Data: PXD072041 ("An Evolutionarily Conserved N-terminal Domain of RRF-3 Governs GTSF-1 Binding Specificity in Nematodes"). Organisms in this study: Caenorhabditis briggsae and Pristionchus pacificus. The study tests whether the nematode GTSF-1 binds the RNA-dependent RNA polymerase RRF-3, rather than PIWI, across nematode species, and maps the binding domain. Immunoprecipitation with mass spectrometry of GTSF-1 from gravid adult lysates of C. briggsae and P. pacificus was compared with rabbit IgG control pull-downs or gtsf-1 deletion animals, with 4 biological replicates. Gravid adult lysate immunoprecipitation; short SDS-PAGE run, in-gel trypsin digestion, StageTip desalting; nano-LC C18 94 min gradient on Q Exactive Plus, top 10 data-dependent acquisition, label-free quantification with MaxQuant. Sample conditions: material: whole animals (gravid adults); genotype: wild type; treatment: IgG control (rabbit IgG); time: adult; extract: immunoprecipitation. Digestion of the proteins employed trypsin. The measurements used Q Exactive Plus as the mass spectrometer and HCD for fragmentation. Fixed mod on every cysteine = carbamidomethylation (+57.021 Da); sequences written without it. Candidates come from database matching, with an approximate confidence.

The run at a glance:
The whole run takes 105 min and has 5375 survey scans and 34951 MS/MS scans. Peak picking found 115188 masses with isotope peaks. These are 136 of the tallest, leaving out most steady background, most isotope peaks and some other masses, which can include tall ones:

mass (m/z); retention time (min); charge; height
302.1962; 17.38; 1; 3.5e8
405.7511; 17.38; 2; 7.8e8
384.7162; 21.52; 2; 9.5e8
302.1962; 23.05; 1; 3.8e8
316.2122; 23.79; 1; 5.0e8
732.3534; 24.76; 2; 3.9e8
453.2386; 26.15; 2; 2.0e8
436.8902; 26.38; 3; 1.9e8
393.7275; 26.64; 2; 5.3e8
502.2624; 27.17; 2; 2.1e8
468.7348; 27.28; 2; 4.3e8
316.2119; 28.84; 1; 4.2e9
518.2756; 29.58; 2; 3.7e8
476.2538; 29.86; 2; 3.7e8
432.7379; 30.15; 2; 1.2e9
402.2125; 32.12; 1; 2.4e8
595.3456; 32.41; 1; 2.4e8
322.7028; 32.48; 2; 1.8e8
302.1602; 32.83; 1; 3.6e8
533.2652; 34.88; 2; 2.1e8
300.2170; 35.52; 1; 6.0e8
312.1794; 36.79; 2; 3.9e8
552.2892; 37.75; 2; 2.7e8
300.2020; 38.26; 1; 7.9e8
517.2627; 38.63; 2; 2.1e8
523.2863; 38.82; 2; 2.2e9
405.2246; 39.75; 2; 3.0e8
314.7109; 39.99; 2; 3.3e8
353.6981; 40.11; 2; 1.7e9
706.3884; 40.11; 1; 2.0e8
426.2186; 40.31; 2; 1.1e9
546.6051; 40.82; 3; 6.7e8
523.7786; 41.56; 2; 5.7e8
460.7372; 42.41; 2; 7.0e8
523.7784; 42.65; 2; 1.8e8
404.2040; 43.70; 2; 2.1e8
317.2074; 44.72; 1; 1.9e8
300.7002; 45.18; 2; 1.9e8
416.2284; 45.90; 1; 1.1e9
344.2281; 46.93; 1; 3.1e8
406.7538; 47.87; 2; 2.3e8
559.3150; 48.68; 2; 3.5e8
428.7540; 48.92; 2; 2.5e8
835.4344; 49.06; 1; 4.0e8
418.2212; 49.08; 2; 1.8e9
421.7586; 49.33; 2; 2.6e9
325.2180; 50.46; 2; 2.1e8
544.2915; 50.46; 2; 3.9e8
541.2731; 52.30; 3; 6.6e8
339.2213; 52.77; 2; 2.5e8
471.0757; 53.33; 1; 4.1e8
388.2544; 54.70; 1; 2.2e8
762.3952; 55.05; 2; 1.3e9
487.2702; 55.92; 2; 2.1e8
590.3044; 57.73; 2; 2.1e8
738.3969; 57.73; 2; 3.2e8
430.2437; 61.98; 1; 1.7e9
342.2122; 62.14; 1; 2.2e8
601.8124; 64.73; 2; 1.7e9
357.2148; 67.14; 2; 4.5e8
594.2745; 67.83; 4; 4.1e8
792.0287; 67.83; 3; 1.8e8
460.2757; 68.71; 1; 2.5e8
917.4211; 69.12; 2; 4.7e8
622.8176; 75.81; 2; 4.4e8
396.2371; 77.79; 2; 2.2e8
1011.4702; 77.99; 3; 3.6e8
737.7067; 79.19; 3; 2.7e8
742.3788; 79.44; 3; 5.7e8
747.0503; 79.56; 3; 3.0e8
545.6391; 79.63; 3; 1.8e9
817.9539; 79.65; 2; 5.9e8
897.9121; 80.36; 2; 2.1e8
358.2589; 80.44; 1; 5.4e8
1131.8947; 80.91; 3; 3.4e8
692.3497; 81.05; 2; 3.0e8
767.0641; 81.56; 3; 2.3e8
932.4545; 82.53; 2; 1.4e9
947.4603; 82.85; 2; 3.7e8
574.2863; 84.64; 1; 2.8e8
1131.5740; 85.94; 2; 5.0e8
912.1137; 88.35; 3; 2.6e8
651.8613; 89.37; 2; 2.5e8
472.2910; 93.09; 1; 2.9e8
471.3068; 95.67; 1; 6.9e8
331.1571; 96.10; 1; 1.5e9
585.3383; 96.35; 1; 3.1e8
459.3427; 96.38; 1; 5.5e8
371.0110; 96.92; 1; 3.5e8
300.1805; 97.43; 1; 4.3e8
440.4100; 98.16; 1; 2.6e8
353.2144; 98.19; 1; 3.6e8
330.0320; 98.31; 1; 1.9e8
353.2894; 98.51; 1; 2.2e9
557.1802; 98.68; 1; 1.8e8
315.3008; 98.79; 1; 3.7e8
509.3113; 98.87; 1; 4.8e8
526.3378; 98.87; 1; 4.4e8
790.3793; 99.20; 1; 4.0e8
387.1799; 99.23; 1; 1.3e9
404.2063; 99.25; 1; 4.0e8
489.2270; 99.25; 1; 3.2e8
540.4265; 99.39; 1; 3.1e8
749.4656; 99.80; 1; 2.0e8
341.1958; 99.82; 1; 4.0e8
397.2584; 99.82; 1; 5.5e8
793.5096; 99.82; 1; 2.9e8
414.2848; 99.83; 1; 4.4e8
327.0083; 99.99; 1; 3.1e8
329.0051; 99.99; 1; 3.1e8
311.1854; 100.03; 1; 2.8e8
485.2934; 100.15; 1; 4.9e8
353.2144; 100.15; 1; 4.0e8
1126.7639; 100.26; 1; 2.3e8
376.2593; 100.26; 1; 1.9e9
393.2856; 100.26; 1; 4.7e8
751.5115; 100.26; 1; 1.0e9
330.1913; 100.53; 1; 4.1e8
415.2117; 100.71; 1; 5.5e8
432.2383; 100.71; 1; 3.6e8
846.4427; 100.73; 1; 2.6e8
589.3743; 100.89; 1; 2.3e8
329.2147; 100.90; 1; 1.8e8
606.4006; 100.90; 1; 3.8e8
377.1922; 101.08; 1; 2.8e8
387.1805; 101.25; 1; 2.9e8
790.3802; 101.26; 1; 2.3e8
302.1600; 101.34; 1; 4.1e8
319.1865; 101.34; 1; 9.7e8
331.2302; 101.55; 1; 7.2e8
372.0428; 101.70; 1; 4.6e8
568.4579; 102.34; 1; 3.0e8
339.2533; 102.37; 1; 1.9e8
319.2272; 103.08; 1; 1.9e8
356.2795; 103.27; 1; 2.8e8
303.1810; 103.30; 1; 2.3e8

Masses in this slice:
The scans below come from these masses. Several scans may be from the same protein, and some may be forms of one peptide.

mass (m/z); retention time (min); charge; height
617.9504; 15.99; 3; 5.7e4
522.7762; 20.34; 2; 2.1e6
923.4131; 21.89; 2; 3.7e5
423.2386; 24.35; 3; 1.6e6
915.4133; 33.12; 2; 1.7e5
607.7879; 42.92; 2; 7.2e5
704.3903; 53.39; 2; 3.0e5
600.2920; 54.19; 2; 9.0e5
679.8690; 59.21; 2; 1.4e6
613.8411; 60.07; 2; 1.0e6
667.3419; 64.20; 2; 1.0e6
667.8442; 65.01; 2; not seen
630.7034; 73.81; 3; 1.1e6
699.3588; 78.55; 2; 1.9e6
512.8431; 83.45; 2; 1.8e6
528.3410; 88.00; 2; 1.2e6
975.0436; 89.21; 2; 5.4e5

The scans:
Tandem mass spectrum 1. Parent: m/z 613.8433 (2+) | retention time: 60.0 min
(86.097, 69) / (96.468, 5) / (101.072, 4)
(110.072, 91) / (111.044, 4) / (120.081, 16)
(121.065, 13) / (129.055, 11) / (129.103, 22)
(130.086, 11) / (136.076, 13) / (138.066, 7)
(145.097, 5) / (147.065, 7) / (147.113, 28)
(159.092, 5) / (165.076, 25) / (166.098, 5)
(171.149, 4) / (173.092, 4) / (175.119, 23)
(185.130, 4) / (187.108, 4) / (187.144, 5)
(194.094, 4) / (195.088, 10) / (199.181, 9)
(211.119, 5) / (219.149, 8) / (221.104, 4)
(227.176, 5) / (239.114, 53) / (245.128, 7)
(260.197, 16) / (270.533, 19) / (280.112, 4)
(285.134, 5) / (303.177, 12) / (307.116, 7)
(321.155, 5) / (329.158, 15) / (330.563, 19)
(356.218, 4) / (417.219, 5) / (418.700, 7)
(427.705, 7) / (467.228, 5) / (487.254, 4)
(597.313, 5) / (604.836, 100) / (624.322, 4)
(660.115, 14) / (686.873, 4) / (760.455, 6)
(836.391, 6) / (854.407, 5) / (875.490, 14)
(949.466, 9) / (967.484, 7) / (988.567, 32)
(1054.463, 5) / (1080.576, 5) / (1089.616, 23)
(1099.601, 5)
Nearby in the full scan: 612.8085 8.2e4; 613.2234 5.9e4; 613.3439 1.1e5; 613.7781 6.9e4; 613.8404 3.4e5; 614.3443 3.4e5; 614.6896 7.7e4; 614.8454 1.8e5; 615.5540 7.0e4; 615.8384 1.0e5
Fragment annotation: 147.113 = y1 +K; 260.197 = y2 +L; 760.455 = y7; 875.490 = y8 +D; 988.567 = y9 +I; 1089.616 = y10 +T; 239.114 = b2 +HT; 467.228 = b4 +ID; 854.407 = b8; 427.705 = b8^2; 967.484 = b9 +L; 1080.576 = b10 +L; 129.103 = y1-H2O; 130.086 = y1-NH3; 221.104 = b2-H2O; 836.391 = b8-H2O; 418.700 = b8-H2O^2; 949.466 = b9-H2O; 211.119 = a2; 604.836 = p-H2O^2; 187.108 = internal-SV; 199.181 = internal-LL-CO; 227.176 = internal-LL; 86.097 = imm. L/I; 110.072 = imm. H
Assignment: HTIDSVNSLLK, very high, 99%
Source protein: Eftu-2 (WBGene00278458, A0A2A6BWD8, Pristionchus pacificus)

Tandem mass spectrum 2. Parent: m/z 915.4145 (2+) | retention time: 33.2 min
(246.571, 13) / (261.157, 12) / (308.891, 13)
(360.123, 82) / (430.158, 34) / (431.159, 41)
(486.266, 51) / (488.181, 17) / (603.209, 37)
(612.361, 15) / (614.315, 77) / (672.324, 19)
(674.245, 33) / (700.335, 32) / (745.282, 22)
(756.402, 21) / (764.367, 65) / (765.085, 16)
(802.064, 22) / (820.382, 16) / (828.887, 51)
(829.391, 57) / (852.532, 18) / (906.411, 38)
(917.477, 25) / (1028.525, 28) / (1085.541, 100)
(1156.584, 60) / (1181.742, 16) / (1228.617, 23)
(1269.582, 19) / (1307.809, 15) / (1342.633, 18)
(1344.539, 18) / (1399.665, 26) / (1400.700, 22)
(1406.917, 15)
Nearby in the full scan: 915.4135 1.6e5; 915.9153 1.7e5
Fragment annotation: 261.157 = y2 +NK; 486.266 = y4 +PQ; 756.402 = y7 +GGR; 1028.525 = y10 +GSQ; 1085.541 = y11 +G; 1156.584 = y12 +A; 614.315 = y13^2 +A; 1342.633 = y14 +D; 1399.665 = y15 +G; 700.335 = y15^2; 764.367 = y17^2 +GA; 828.887 = y18^2 +E; 360.123 = b3 +[Acetyl]-MEG; 431.159 = b4 +A; 488.181 = b5 +G; 603.209 = b6 +D; 674.245 = b7 +A; 745.282 = b8 +A; 820.382 = y18-NH3^2; 906.411 = p-H2O^2; 829.391 = y18^2 isotope
Assignment: [Acetyl]-MEGAGDAAGGSQGGRPQNK, very high, 99%
Source protein: V-SNARE coiled-coil homology domain-containing protein (WBGene00304499, A0A8R1ZBU8, Pristionchus pacificus)

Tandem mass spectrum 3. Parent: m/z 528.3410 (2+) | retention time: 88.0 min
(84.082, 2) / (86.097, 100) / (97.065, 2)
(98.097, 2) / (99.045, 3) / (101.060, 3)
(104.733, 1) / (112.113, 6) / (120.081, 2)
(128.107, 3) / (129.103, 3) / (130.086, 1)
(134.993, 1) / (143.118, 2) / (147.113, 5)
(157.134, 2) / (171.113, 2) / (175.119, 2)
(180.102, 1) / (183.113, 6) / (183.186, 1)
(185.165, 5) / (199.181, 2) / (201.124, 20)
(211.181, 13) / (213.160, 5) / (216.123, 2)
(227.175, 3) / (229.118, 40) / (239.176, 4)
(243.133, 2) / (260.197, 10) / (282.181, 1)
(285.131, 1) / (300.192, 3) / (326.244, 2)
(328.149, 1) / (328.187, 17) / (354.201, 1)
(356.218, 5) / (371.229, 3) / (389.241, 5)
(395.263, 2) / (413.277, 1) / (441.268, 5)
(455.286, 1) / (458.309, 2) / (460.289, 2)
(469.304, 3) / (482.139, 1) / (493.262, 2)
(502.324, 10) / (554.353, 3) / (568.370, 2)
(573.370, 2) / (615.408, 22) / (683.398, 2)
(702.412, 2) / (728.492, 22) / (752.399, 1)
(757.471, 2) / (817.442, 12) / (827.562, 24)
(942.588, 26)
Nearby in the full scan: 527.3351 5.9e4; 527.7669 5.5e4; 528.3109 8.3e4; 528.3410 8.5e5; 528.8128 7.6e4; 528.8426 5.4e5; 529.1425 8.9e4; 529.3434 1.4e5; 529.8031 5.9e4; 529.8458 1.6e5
Fragment annotation: 147.113 = y1 +K; 260.197 = y2 +L; 389.241 = y3 +E; 502.324 = y4 +L; 615.408 = y5 +L; 728.492 = y6 +L; 827.562 = y7 +V; 942.588 = y8 +D; 229.118 = b2 +ID; 328.187 = b3 +V; 441.268 = b4 +L; 554.353 = b5 +L; 129.103 = y1-H2O; 130.086 = y1-NH3; 371.229 = y3-H2O; 201.124 = a2; 300.192 = a3; 413.277 = a4; 185.165 = internal-VL-CO; 199.181 = internal-LL-CO; 213.160 = internal-VL; 227.175 = internal-LL; 243.133 = internal-LE; 326.244 = internal-VLL; 356.218 = internal-LLE; 469.304 = internal-LLLE; 84.082 = imm. K-NH3; 86.097 = imm. L/I
Assignment: IDVLLLELK, very high, 99%
Source protein: Eftu-2 (WBGene00278458, A0A2A6BWD8, Pristionchus pacificus)

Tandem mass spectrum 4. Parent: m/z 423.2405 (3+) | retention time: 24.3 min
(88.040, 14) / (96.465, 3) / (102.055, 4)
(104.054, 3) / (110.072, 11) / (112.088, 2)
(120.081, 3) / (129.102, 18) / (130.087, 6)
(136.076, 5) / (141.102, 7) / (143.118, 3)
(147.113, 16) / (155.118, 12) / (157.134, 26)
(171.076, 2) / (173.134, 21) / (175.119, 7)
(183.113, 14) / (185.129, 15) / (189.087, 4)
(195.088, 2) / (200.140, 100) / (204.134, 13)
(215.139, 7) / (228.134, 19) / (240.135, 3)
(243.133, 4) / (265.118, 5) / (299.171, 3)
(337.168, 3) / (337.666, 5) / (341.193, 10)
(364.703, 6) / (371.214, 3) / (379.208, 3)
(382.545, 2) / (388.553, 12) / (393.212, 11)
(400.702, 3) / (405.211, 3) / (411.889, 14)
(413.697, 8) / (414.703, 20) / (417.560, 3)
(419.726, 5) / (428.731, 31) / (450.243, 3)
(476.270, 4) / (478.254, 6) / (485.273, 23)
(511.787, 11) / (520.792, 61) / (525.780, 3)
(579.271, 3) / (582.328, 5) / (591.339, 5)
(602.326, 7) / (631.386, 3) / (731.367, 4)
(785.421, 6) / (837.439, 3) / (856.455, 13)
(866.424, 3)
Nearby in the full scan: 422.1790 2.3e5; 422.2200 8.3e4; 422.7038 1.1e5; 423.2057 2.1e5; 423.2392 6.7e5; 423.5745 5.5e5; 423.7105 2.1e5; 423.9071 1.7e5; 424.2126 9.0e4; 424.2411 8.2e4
Fragment annotation: 147.113 = y1 +K; 204.134 = y2 +G; 341.193 = y3 +H; 478.254 = y4 +H; 591.339 = y5 +L; 364.703 = y6^2 +H; 785.421 = y7 +G; 393.212 = y7^2; 856.455 = y8 +A; 428.731 = y8^2; 485.273 = y9^2 +I; 520.792 = y10^2 +A; 228.134 = b2 +NI; 299.171 = b3 +A; 129.102 = y1-H2O; 130.087 = y1-NH3; 200.140 = a2; 417.560 = p-NH3^3; 157.134 = internal-IA-CO; 185.129 = internal-IA; 195.088 = internal-GH; 379.208 = internal-IAGH; 110.072 = imm. H
Assignment: NIAIAGHLHHGK, very high, 99%
Source protein: Eftu-2 (WBGene00278458, A0A2A6BWD8, Pristionchus pacificus)

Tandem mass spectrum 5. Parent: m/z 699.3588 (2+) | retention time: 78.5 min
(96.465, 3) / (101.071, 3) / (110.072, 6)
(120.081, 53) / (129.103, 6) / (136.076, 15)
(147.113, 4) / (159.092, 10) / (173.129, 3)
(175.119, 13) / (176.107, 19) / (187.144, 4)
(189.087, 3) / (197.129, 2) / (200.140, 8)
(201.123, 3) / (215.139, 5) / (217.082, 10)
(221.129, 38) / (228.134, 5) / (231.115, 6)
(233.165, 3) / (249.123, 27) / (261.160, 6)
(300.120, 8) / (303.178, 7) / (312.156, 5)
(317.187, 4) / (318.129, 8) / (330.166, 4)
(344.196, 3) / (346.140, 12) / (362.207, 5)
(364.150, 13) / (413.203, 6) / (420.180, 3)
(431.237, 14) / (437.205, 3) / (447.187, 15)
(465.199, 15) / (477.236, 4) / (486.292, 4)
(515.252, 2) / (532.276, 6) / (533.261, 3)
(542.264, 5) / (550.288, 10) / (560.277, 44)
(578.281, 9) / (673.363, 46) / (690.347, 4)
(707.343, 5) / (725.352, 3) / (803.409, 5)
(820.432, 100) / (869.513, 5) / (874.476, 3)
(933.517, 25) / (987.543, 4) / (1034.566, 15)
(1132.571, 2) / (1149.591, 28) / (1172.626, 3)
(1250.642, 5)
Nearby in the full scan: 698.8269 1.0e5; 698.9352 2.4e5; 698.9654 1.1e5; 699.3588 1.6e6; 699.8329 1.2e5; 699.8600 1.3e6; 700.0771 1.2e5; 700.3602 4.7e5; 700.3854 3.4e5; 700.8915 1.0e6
Fragment annotation: 175.119 = y1 +R; 303.178 = y2 +Q; 431.237 = y3 +Q; 560.277 = y4 +E; 673.363 = y5 +I; 820.432 = y6 +F; 933.517 = y7 +L; 1034.566 = y8 +T; 1149.591 = y9 +D; 1250.642 = y10 +T; 249.123 = b2 +FT; 364.150 = b3 +D; 465.199 = b4 +T; 578.281 = b5 +L; 725.352 = b6 +F; 542.264 = y4-H2O; 803.409 = y6-NH3; 1132.571 = y9-NH3; 231.115 = b2-H2O; 346.140 = b3-H2O; 447.187 = b4-H2O; 707.343 = b6-H2O; 221.129 = a2; 437.205 = a4; 550.288 = a5; 690.347 = p-H2O^2; 187.144 = internal-TL-CO; 189.087 = internal-TD-CO; 197.129 = internal-TL-H2O; 215.139 = internal-TL; 217.082 = internal-TD; 233.165 = internal-LF-CO; 261.160 = internal-LF; 300.120 = internal-TDT-H2O; 312.156 = internal-DTL-H2O; 318.129 = internal-TDT; 330.166 = internal-DTL; 344.196 = internal-TLF-H2O; 362.207 = internal-TLF; 477.236 = internal-DTLF; 101.071 = imm. Q; 120.081 = imm. F
Assignment: FTDTLFIEQQR, very high, 99%
Source protein: Eftu-2 (WBGene00278458, A0A2A6BWD8, Pristionchus pacificus)

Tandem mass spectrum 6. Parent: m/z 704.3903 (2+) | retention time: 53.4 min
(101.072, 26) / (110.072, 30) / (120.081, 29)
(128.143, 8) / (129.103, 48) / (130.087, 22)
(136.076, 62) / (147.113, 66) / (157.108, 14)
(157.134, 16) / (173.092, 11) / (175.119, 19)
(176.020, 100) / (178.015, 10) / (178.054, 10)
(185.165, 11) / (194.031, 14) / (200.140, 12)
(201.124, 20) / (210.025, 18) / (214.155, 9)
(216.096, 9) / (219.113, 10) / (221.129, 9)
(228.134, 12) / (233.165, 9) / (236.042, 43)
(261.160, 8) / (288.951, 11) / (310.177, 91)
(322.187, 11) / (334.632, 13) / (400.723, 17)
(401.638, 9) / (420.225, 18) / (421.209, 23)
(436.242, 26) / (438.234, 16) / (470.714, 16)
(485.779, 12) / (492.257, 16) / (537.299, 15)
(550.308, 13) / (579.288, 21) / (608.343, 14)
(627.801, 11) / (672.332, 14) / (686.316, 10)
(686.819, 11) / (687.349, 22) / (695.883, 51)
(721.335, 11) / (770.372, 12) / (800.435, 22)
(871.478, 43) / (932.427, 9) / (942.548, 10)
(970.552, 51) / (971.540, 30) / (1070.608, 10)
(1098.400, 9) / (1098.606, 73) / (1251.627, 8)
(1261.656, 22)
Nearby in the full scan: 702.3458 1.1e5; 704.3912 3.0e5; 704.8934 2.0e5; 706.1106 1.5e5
Fragment annotation: 147.113 = y1 +K; 310.177 = y2 +Y; 438.234 = y3 +Q; 537.299 = y4 +V; 608.343 = y5 +A; 687.349 = b6; 800.435 = b7 +L; 400.723 = b7^2; 871.478 = b8 +A; 436.242 = b8^2; 970.552 = b9 +V; 485.779 = b9^2; 1098.606 = b10 +Q; 1261.656 = b11 +Y; 129.103 = y1-H2O; 130.087 = y1-NH3; 420.225 = y3-H2O; 421.209 = y3-NH3; 942.548 = a9; 1070.608 = a10; 695.883 = p-NH3^2; 200.140 = internal-VQ-CO; 228.134 = internal-VQ; 101.072 = imm. Q; 136.076 = imm. Y
Assignment: RPVGNYLAVQYK, very high, 99%
Source protein: Sax-7 (WBGene00097145, A0A2A6CBB9, Pristionchus pacificus)

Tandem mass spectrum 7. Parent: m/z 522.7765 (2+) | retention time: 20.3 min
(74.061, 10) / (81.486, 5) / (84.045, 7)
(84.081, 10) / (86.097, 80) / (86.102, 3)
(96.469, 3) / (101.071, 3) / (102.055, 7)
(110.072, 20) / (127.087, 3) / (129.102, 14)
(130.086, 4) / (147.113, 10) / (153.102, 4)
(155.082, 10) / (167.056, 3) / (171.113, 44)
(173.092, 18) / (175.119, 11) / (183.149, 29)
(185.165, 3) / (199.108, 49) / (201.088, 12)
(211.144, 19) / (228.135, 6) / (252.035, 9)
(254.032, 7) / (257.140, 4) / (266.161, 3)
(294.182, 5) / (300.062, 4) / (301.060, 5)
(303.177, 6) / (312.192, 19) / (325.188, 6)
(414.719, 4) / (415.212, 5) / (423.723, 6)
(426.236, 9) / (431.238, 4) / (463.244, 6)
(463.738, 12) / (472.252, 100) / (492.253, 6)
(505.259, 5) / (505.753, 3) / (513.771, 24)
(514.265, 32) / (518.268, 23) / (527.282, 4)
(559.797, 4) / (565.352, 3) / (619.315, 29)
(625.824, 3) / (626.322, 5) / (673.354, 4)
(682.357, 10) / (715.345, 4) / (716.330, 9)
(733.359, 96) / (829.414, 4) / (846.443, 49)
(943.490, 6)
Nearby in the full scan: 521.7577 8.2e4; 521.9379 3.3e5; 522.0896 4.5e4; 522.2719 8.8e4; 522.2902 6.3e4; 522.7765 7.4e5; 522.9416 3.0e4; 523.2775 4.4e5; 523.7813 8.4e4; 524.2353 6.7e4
Fragment annotation: 175.119 = y1 +R; 303.177 = y2 +Q; 431.238 = y3 +Q; 518.268 = y4 +S; 619.315 = y5 +T; 733.359 = y6 +N; 846.443 = y7 +I; 423.723 = y7^2; 943.490 = y8 +P; 472.252 = y8^2; 199.108 = b2 +TP; 312.192 = b3 +I; 426.236 = b4 +N; 527.282 = b5 +T; 715.345 = y6-H2O; 716.330 = y6-NH3; 829.414 = y7-NH3; 414.719 = y7-H2O^2; 415.212 = y7-NH3^2; 463.244 = y8-H2O^2; 463.738 = y8-NH3^2; 294.182 = b3-H2O; 74.061 = a1; 171.113 = a2; 513.771 = p-H2O^2; 514.265 = p-NH3^2; 183.149 = internal-PI-CO; 211.144 = internal-PI; 228.135 = internal-IN; 325.188 = internal-PIN; 84.045 = imm. Q-NH3; 86.097 = imm. L/I; 101.071 = imm. Q
Assignment: TPINTSQQR, very high, 99%
Source protein: Eftu-2 (WBGene00278458, A0A2A6BWD8, Pristionchus pacificus)

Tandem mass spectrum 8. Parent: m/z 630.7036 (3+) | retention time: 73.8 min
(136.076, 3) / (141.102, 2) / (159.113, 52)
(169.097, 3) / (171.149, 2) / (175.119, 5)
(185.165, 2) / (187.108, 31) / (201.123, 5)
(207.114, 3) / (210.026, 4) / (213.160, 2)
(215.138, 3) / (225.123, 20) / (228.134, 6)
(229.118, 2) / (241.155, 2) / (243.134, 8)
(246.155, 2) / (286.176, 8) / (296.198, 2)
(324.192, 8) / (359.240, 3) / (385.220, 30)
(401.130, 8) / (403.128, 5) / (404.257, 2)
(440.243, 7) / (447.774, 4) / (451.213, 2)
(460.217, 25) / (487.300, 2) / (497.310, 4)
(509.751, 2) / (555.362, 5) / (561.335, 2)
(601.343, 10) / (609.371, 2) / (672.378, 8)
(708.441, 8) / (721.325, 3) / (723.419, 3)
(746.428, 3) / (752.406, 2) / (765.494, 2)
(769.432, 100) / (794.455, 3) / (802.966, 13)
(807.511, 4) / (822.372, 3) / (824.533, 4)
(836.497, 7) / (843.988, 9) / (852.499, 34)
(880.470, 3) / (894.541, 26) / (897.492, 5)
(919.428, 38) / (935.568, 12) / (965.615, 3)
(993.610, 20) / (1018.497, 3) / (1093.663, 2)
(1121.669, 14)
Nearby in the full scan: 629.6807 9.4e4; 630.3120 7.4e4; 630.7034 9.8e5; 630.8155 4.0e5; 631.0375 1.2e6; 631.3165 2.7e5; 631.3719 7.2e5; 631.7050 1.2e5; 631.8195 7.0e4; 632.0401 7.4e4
Fragment annotation: 175.119 = y1 +R; 246.155 = y2 +A; 359.240 = y3 +L; 487.300 = y4 +Q; 601.343 = y5 +N; 672.378 = y6 +A; 769.432 = y7 +P; 385.220 = y7^2; 897.492 = y8 +Q; 746.428 = y13^2; 802.966 = y14^2 +I; 852.499 = y15^2 +V; 187.108 = b2 +SV; 286.176 = b3 +V; 555.362 = b5 +IR; 765.494 = b7 +PL; 894.541 = b8 +E; 447.774 = b8^2; 993.610 = b9 +V; 497.310 = b9^2; 1121.669 = b10 +Q; 561.335 = b10^2; 752.406 = y7-NH3; 880.470 = y8-NH3; 794.455 = y14-NH3^2; 843.988 = y15-NH3^2; 169.097 = b2-H2O; 159.113 = a2; 965.615 = a9; 185.165 = internal-VI-CO; 201.123 = internal-EV-CO; 213.160 = internal-VI; 215.138 = internal-LE-CO; 225.123 = internal-LE-H2O; 228.134 = internal-VQ; 229.118 = internal-EV; 243.134 = internal-LE
Assignment: SVVIRPLEVQPANQLAR, very high, 99%
Source protein: Eftu-2 (WBGene00278458, A0A2A6BWD8, Pristionchus pacificus)

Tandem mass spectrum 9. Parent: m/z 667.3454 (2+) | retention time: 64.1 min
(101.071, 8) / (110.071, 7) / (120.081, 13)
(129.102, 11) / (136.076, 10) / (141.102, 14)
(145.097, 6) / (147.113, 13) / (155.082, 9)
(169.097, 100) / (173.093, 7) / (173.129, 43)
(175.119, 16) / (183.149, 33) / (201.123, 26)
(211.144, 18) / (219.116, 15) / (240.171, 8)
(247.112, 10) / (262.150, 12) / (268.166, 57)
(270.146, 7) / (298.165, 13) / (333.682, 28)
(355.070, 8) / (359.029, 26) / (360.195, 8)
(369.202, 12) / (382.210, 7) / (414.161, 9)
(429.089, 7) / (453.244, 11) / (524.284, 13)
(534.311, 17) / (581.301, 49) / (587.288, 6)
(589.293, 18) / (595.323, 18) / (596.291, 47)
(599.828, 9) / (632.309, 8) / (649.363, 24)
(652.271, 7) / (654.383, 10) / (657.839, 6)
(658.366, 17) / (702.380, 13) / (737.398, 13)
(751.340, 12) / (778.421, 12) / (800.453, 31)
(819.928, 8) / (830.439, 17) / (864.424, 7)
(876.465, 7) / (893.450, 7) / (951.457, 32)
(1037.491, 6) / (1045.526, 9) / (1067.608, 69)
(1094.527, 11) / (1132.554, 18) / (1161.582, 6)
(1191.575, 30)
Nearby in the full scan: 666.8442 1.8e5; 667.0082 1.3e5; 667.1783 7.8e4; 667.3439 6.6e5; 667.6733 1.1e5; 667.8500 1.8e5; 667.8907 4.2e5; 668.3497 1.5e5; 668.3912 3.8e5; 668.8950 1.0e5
Fragment annotation: 175.119 = y1 +R; 262.150 = y2 +S; 652.271 = y5 +M[Oxidation]QD; 751.340 = y6 +V; 864.424 = y7 +I; 951.457 = y8 +S; 581.301 = y10^2 +PI; 173.093 = b2 +AT; 270.146 = b3 +P; 155.082 = b2-H2O; 145.097 = a2; 101.071 = imm. Q
Assignment: ATPISIVM[Oxidation]QDSR, very high, 99%
Source protein: Eftu-2 (WBGene00278458, A0A2A6BWD8, Pristionchus pacificus)

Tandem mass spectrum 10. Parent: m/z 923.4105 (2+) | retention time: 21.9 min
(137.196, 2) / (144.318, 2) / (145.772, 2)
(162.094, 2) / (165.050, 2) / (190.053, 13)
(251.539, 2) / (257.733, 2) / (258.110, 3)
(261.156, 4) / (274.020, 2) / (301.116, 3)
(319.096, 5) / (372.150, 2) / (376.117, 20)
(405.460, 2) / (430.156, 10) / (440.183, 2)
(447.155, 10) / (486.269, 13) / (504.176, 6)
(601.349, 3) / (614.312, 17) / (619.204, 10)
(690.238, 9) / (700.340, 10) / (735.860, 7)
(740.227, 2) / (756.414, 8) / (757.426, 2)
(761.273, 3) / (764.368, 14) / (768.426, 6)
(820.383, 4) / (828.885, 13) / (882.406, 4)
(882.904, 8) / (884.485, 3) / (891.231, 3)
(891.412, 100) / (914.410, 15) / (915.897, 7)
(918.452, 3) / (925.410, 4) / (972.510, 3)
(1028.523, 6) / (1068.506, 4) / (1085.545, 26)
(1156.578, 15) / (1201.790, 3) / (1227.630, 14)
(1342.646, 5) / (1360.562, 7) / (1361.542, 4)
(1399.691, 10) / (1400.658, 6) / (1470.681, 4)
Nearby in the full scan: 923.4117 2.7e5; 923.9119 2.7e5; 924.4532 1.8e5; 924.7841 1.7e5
Compared with scan 2, this peptide measures about 15.99 Da heavier. The peaks in common include that scan's y11, y12, y13^2, y14, y15, y15^2, y17^2 and y18^2. Moved by the same mass: scan 2's b3 to 376.117, b4 to 447.155, b5 to 504.176, b6 to 619.204, b7 to 690.238.
Fragment annotation: 261.156 = y2 +NK; 486.269 = y4 +PQ; 756.414 = y7 +GGR; 884.485 = y8 +Q; 1028.523 = y10 +GS; 1085.545 = y11 +G; 1156.578 = y12 +A; 1227.630 = y13 +A; 614.312 = y13^2; 1342.646 = y14 +D; 1399.691 = y15 +G; 700.340 = y15^2; 1470.681 = y16 +A; 735.860 = y16^2; 764.368 = y17^2 +G; 828.885 = y18^2 +E; 190.053 = b1 +[Acetyl]-M[Oxidation]; 319.096 = b2 +E; 376.117 = b3 +G; 447.155 = b4 +A; 504.176 = b5 +G; 619.204 = b6 +D; 690.238 = b7 +A; 761.273 = b8 +A; 1360.562 = b15; 1068.506 = y11-NH3; 820.383 = y18-NH3^2; 891.412 = p-CH4SO^2; 914.410 = p-H2O^2; 258.110 = internal-EGA; 301.116 = internal-GAGD
Assignment: [Acetyl]-M[Oxidation]EGAGDAAGGSQGGRPQNK, very high, 99%
Source protein: V-SNARE coiled-coil homology domain-containing protein (WBGene00304499, A0A8R1ZBU8, Pristionchus pacificus)

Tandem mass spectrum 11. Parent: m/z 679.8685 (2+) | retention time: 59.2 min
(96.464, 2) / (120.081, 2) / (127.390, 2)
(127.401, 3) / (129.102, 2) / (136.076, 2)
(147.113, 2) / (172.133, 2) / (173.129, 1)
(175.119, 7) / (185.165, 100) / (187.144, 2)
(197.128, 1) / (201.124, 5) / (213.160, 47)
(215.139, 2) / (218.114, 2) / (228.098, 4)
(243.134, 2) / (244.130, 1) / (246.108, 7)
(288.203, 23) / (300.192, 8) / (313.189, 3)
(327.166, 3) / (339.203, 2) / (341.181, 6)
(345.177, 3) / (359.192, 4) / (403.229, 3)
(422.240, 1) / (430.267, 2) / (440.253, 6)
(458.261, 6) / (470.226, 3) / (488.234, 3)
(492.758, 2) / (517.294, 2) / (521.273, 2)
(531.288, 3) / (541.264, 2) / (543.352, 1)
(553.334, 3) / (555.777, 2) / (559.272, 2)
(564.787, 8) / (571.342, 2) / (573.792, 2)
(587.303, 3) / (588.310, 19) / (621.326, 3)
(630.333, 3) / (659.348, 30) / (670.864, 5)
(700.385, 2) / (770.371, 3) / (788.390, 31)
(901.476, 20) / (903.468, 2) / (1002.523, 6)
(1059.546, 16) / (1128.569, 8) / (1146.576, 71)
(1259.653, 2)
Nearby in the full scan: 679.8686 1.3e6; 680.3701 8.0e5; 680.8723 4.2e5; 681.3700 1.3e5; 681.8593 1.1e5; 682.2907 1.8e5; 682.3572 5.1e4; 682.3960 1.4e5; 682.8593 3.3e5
Fragment annotation: 175.119 = y1 +R; 288.203 = y2 +L; 403.229 = y3 +D; 531.288 = y4 +Q; 588.310 = y5 +G; 659.348 = y6 +A; 788.390 = y7 +E; 901.476 = y8 +L; 1002.523 = y9 +T; 1059.546 = y10 +G; 1146.576 = y11 +S; 573.792 = y11^2; 1259.653 = y12 +I; 630.333 = y12^2; 213.160 = b2 +VI; 300.192 = b3 +S; 458.261 = b5 +GT; 571.342 = b6 +L; 700.385 = b7 +E; 492.758 = y9-H2O^2; 521.273 = y10-H2O^2; 1128.569 = y11-H2O; 564.787 = y11-H2O^2; 621.326 = y12-H2O^2; 339.203 = b4-H2O; 440.253 = b5-H2O; 553.334 = b6-H2O; 185.165 = a2; 430.267 = a5; 543.352 = a6; 670.864 = p-H2O^2; 173.129 = internal-IS-CO; 187.144 = internal-TL-CO; 197.128 = internal-TL-H2O; 201.124 = internal-IS; 215.139 = internal-TL; 228.098 = internal-SGT-H2O; 243.134 = internal-LE; 246.108 = internal-SGT; 359.192 = internal-ISGT
Assignment: VISGTLEAGQDLR, very high, 99%
Source protein: Eftu-2 (WBGene00278458, A0A2A6BWD8, Pristionchus pacificus)

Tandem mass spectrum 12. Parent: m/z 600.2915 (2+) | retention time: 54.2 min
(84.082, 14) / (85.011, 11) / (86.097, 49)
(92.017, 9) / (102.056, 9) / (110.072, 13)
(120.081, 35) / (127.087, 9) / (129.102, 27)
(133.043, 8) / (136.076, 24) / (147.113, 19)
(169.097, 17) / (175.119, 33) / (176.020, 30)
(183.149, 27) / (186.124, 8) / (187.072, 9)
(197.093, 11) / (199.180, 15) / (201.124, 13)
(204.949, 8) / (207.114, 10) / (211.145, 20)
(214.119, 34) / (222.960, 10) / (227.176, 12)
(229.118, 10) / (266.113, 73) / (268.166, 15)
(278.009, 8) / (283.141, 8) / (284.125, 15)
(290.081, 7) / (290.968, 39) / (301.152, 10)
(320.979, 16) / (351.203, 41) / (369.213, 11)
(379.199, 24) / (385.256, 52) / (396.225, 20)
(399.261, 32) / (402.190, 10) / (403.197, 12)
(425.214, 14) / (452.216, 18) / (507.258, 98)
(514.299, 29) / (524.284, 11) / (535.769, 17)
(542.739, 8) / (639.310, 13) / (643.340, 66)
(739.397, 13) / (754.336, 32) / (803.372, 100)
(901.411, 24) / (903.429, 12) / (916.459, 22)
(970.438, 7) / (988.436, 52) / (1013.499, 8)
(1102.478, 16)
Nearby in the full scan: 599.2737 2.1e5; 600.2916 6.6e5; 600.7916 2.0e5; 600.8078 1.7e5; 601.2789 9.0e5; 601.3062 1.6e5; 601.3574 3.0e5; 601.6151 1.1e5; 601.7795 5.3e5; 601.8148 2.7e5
Fragment annotation: 175.119 = y1 +R; 385.256 = y3 +PI; 514.299 = y4 +E; 643.340 = y5 +E; 803.372 = y6 +C; 402.190 = y6^2; 916.459 = y7 +L; 507.258 = y8^2 +P; 535.769 = y9^2 +G; 187.072 = b2 +EG; 284.125 = b3 +P; 266.113 = b3-H2O; 379.199 = b4-H2O; 102.056 = a1; 183.149 = internal-PL-CO; 211.145 = internal-PL; 268.166 = internal-GPL; 290.081 = internal-CE; 86.097 = imm. L/I; 133.043 = imm. C(cam)
Assignment: EGPLCEEPIR, very high, 99%
Source protein: Eftu-2 (WBGene00278458, A0A2A6BWD8, Pristionchus pacificus)

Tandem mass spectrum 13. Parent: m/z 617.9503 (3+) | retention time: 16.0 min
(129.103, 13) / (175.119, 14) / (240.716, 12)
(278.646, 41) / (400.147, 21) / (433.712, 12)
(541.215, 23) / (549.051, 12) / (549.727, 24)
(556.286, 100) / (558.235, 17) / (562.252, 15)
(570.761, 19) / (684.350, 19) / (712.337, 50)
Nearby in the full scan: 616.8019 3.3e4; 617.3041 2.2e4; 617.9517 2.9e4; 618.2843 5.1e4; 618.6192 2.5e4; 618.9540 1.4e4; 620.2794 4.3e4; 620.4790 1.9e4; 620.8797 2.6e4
Fragment annotation: -
Assignment: unassigned

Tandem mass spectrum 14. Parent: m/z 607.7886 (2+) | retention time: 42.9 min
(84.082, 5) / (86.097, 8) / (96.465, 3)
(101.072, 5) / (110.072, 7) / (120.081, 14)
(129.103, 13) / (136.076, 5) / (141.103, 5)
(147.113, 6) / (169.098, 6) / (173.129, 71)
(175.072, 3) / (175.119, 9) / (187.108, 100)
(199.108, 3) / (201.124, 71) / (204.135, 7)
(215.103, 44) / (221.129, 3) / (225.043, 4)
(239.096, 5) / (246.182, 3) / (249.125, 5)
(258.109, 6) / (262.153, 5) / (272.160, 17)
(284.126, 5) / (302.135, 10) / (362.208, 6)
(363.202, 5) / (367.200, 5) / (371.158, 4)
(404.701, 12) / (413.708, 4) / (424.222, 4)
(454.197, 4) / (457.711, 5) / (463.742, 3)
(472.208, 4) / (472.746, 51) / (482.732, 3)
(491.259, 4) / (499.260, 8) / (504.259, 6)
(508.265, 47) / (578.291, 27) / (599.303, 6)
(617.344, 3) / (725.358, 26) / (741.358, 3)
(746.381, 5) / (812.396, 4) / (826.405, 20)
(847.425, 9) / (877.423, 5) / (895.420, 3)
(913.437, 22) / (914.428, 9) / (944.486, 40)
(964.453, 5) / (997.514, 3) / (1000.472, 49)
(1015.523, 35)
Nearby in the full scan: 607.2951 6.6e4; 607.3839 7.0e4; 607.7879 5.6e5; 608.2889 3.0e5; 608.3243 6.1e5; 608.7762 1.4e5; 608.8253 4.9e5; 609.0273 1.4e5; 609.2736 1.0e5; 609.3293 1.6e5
Fragment annotation: 175.119 = y1 +R; 262.153 = y2 +S; 363.202 = y3 +T; 491.259 = y4 +Q; 578.291 = y5 +S; 725.358 = y6 +F; 826.405 = y7 +T; 413.708 = y7^2; 913.437 = y8 +S; 1000.472 = y9 +S; 215.103 = b2 +DV; 302.135 = b3 +S; 404.701 = y7-H2O^2; 895.420 = y8-H2O; 284.126 = b3-H2O; 371.158 = b4-H2O; 472.208 = b5-H2O; 187.108 = a2; 175.072 = internal-SS; 221.129 = internal-TF-CO; 249.125 = internal-TF; 101.072 = imm. Q; 120.081 = imm. F
Assignment: DVSSTFSQTSR, very high, 99%
Source protein: Peptidase A1 domain-containing protein (WBGene00278974, A0A2A6C480, Pristionchus pacificus)
Likely also present: TVAPTELHYGK [z=2] - 147.113 = y1; 201.124 = b2; 204.135 = y2; 272.160 = b3; 367.200 = y3; 504.259 = y4; 599.303 = b6; 617.344 = y5; 746.381 = y6; 944.486 = y8; 1015.523 = y9

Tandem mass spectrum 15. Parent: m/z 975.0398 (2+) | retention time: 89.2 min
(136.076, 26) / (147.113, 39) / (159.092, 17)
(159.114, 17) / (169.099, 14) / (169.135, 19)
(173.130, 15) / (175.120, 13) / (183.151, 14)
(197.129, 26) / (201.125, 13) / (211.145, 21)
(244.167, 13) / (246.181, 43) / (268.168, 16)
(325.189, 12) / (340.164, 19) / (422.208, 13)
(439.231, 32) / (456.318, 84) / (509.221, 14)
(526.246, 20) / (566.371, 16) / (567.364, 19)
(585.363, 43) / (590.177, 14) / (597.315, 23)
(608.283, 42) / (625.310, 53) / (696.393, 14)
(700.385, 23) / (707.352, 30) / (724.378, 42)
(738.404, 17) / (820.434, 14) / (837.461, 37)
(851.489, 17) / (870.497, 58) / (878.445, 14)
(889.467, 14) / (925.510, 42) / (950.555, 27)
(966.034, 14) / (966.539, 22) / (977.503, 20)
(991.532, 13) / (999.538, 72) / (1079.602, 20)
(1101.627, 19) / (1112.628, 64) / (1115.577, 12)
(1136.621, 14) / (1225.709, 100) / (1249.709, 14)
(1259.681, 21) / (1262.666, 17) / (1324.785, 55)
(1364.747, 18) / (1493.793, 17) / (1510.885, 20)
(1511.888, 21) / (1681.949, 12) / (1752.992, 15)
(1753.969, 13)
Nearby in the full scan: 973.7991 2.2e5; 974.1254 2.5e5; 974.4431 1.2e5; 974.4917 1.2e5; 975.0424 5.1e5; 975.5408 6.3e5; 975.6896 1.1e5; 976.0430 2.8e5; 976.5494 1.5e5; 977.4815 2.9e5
Fragment annotation: 147.113 = y1 +K; 246.181 = y2 +V; 456.318 = y4 +PI; 585.363 = y5 +E; 700.385 = y6 +D; 870.497 = y8 +GI; 999.538 = y9 +E; 1112.628 = y10 +I; 1225.709 = y11 +L; 1324.785 = y12 +V; 1681.949 = y15 +GNW; 925.510 = y17^2 +PA; 197.129 = b2 +VP; 268.168 = b3 +A; 325.189 = b4 +G; 439.231 = b5 +N; 625.310 = b6 +W; 724.378 = b7 +V; 837.461 = b8 +L; 950.555 = b9 +I; 1079.602 = b10 +E; 1136.621 = b11 +G; 1249.709 = b12 +I; 1364.747 = b13 +D; 1493.793 = b14 +E; 422.208 = b5-NH3; 608.283 = b6-NH3; 707.352 = b7-NH3; 820.434 = b8-NH3; 169.135 = a2; 597.315 = a6; 966.034 = p-H2O^2; 966.539 = p-NH3^2; 169.099 = internal-PA; 183.151 = internal-PI-CO; 211.145 = internal-PI; 340.164 = internal-PAGN; 526.246 = internal-PAGNW; 159.092 = imm. W
Assignment: VPAGNWVLIEGIDEPIVK, very high, 99%
Source protein: Eftu-2 (WBGene00278458, A0A2A6BWD8, Pristionchus pacificus)

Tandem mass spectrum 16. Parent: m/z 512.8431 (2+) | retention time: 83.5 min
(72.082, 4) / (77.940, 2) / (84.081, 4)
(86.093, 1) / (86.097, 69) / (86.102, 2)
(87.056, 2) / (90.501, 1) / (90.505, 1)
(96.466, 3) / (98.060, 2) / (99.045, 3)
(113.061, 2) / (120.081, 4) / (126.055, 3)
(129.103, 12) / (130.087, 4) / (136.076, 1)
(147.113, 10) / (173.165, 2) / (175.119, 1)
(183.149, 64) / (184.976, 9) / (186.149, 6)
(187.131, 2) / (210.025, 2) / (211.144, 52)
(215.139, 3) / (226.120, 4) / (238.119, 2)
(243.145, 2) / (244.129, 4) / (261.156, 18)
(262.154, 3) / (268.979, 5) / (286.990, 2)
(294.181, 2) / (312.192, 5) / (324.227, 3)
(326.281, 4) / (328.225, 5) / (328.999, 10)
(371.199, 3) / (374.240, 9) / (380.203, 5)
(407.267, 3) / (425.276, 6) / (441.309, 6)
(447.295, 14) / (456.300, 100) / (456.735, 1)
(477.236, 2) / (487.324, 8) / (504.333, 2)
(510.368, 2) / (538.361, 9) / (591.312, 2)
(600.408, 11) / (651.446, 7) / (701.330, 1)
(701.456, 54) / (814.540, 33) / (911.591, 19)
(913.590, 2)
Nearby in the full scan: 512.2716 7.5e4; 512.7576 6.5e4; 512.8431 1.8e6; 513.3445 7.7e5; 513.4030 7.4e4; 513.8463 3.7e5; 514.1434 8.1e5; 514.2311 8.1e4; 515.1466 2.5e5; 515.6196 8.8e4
Fragment annotation: 147.113 = y1 +K; 261.156 = y2 +N; 374.240 = y3 +I; 487.324 = y4 +L; 600.408 = y5 +L; 701.456 = y6 +T; 814.540 = y7 +I; 911.591 = y8 +P; 456.300 = y8^2; 211.144 = b2 +LP; 324.227 = b3 +I; 425.276 = b4 +T; 538.361 = b5 +L; 651.446 = b6 +L; 129.103 = y1-H2O; 130.087 = y1-NH3; 243.145 = y2-H2O; 244.129 = y2-NH3; 447.295 = y8-H2O^2; 407.267 = b4-H2O; 183.149 = a2; 510.368 = a5; 504.333 = p-NH3^2; 215.139 = internal-IT; 294.181 = internal-PIT-H2O; 312.192 = internal-PIT; 328.225 = internal-ITL; 441.309 = internal-ITLL; 84.081 = imm. K-NH3; 86.097 = imm. L/I; 87.056 = imm. N
Assignment: LPITLLINK, very high, 99%
Source protein: Eftu-2 (WBGene00278458, A0A2A6BWD8, Pristionchus pacificus)

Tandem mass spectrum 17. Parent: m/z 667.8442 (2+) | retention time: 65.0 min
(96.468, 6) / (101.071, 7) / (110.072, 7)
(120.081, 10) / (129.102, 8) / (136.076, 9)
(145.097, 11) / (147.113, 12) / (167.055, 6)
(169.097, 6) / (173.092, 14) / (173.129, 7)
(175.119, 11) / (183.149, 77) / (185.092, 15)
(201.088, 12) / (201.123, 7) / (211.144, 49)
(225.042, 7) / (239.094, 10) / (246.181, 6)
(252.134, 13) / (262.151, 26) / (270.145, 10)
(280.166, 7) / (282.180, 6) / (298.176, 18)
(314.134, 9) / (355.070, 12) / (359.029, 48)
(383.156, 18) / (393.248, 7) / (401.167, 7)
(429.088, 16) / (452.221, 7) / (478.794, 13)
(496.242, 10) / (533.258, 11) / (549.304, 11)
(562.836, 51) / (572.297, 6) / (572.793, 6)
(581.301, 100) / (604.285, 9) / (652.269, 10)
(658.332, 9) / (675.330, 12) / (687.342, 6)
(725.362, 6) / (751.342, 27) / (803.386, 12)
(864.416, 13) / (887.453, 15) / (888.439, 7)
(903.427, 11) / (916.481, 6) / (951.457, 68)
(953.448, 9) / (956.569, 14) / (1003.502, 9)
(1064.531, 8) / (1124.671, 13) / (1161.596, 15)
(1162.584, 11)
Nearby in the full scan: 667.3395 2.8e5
Fragment annotation: 175.119 = y1 +R; 262.151 = y2 +S; 652.269 = y5 +M[Oxidation]QD; 751.342 = y6 +V; 951.457 = y8 +SI; 1161.596 = y10 +PI; 581.301 = y10^2; 173.092 = b2 +AT; 270.145 = b3 +P; 687.342 = y6-CH4SO; 887.453 = y8-CH4SO; 549.304 = y10-CH4SO^2; 572.297 = y10-H2O^2; 572.793 = y10-NH3^2; 252.134 = b3-H2O; 145.097 = a2; 658.332 = p-H2O^2; 280.166 = internal-PIS-H2O; 298.176 = internal-PIS; 101.071 = imm. Q
Assignment: ATPISIVM[Oxidation]QDSR at M+1, very high, 99%
Source protein: Eftu-2 (WBGene00278458, A0A2A6BWD8, Pristionchus pacificus)

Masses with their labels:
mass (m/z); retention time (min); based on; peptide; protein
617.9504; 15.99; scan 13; not assigned; -
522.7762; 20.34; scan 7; TPINTSQQR; Eftu-2 (A0A2A6BWD8)
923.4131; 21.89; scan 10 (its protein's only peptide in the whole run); [Acetyl]-M[Oxidation]EGAGDAAGGSQGGRPQNK; V-SNARE coiled-coil homology domain-containing protein (A0A8R1ZBU8) (rests on one peptide)
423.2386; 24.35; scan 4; NIAIAGHLHHGK; Eftu-2 (A0A2A6BWD8)
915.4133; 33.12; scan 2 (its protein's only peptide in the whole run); [Acetyl]-MEGAGDAAGGSQGGRPQNK; V-SNARE coiled-coil homology domain-containing protein (A0A8R1ZBU8) (rests on one peptide)
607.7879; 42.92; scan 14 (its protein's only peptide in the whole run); DVSSTFSQTSR; Peptidase A1 domain-containing protein (A0A2A6C480) (rests on one peptide)
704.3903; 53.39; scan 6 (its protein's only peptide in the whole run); RPVGNYLAVQYK; Sax-7 (A0A2A6CBB9) (rests on one peptide)
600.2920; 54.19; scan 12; EGPLCEEPIR; Eftu-2 (A0A2A6BWD8)
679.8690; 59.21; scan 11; VISGTLEAGQDLR; Eftu-2 (A0A2A6BWD8)
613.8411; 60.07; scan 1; HTIDSVNSLLK; Eftu-2 (A0A2A6BWD8)
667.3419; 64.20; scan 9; ATPISIVM[Oxidation]QDSR; Eftu-2 (A0A2A6BWD8)
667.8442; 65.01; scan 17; ATPISIVM[Oxidation]QDSR at M+1; Eftu-2 (A0A2A6BWD8)
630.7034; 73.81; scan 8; SVVIRPLEVQPANQLAR; Eftu-2 (A0A2A6BWD8)
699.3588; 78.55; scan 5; FTDTLFIEQQR; Eftu-2 (A0A2A6BWD8)
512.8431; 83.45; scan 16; LPITLLINK; Eftu-2 (A0A2A6BWD8)
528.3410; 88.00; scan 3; IDVLLLELK; Eftu-2 (A0A2A6BWD8)
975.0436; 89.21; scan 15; VPAGNWVLIEGIDEPIVK; Eftu-2 (A0A2A6BWD8)

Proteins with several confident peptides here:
- Scans 1, 3, 4, 5, 7, 8, 9, 11, 12, 15, 16 and 17: 11 peptides of Eftu-2 (WBGene00278458, A0A2A6BWD8, Pristionchus pacificus). These scans cover residues 132-143, 168-178, 184-195, 921-938, 950-960, 1031-1039, 1168-1180, 1216-1233, 1448-1457 and 1576-1592 of its 1634 residues.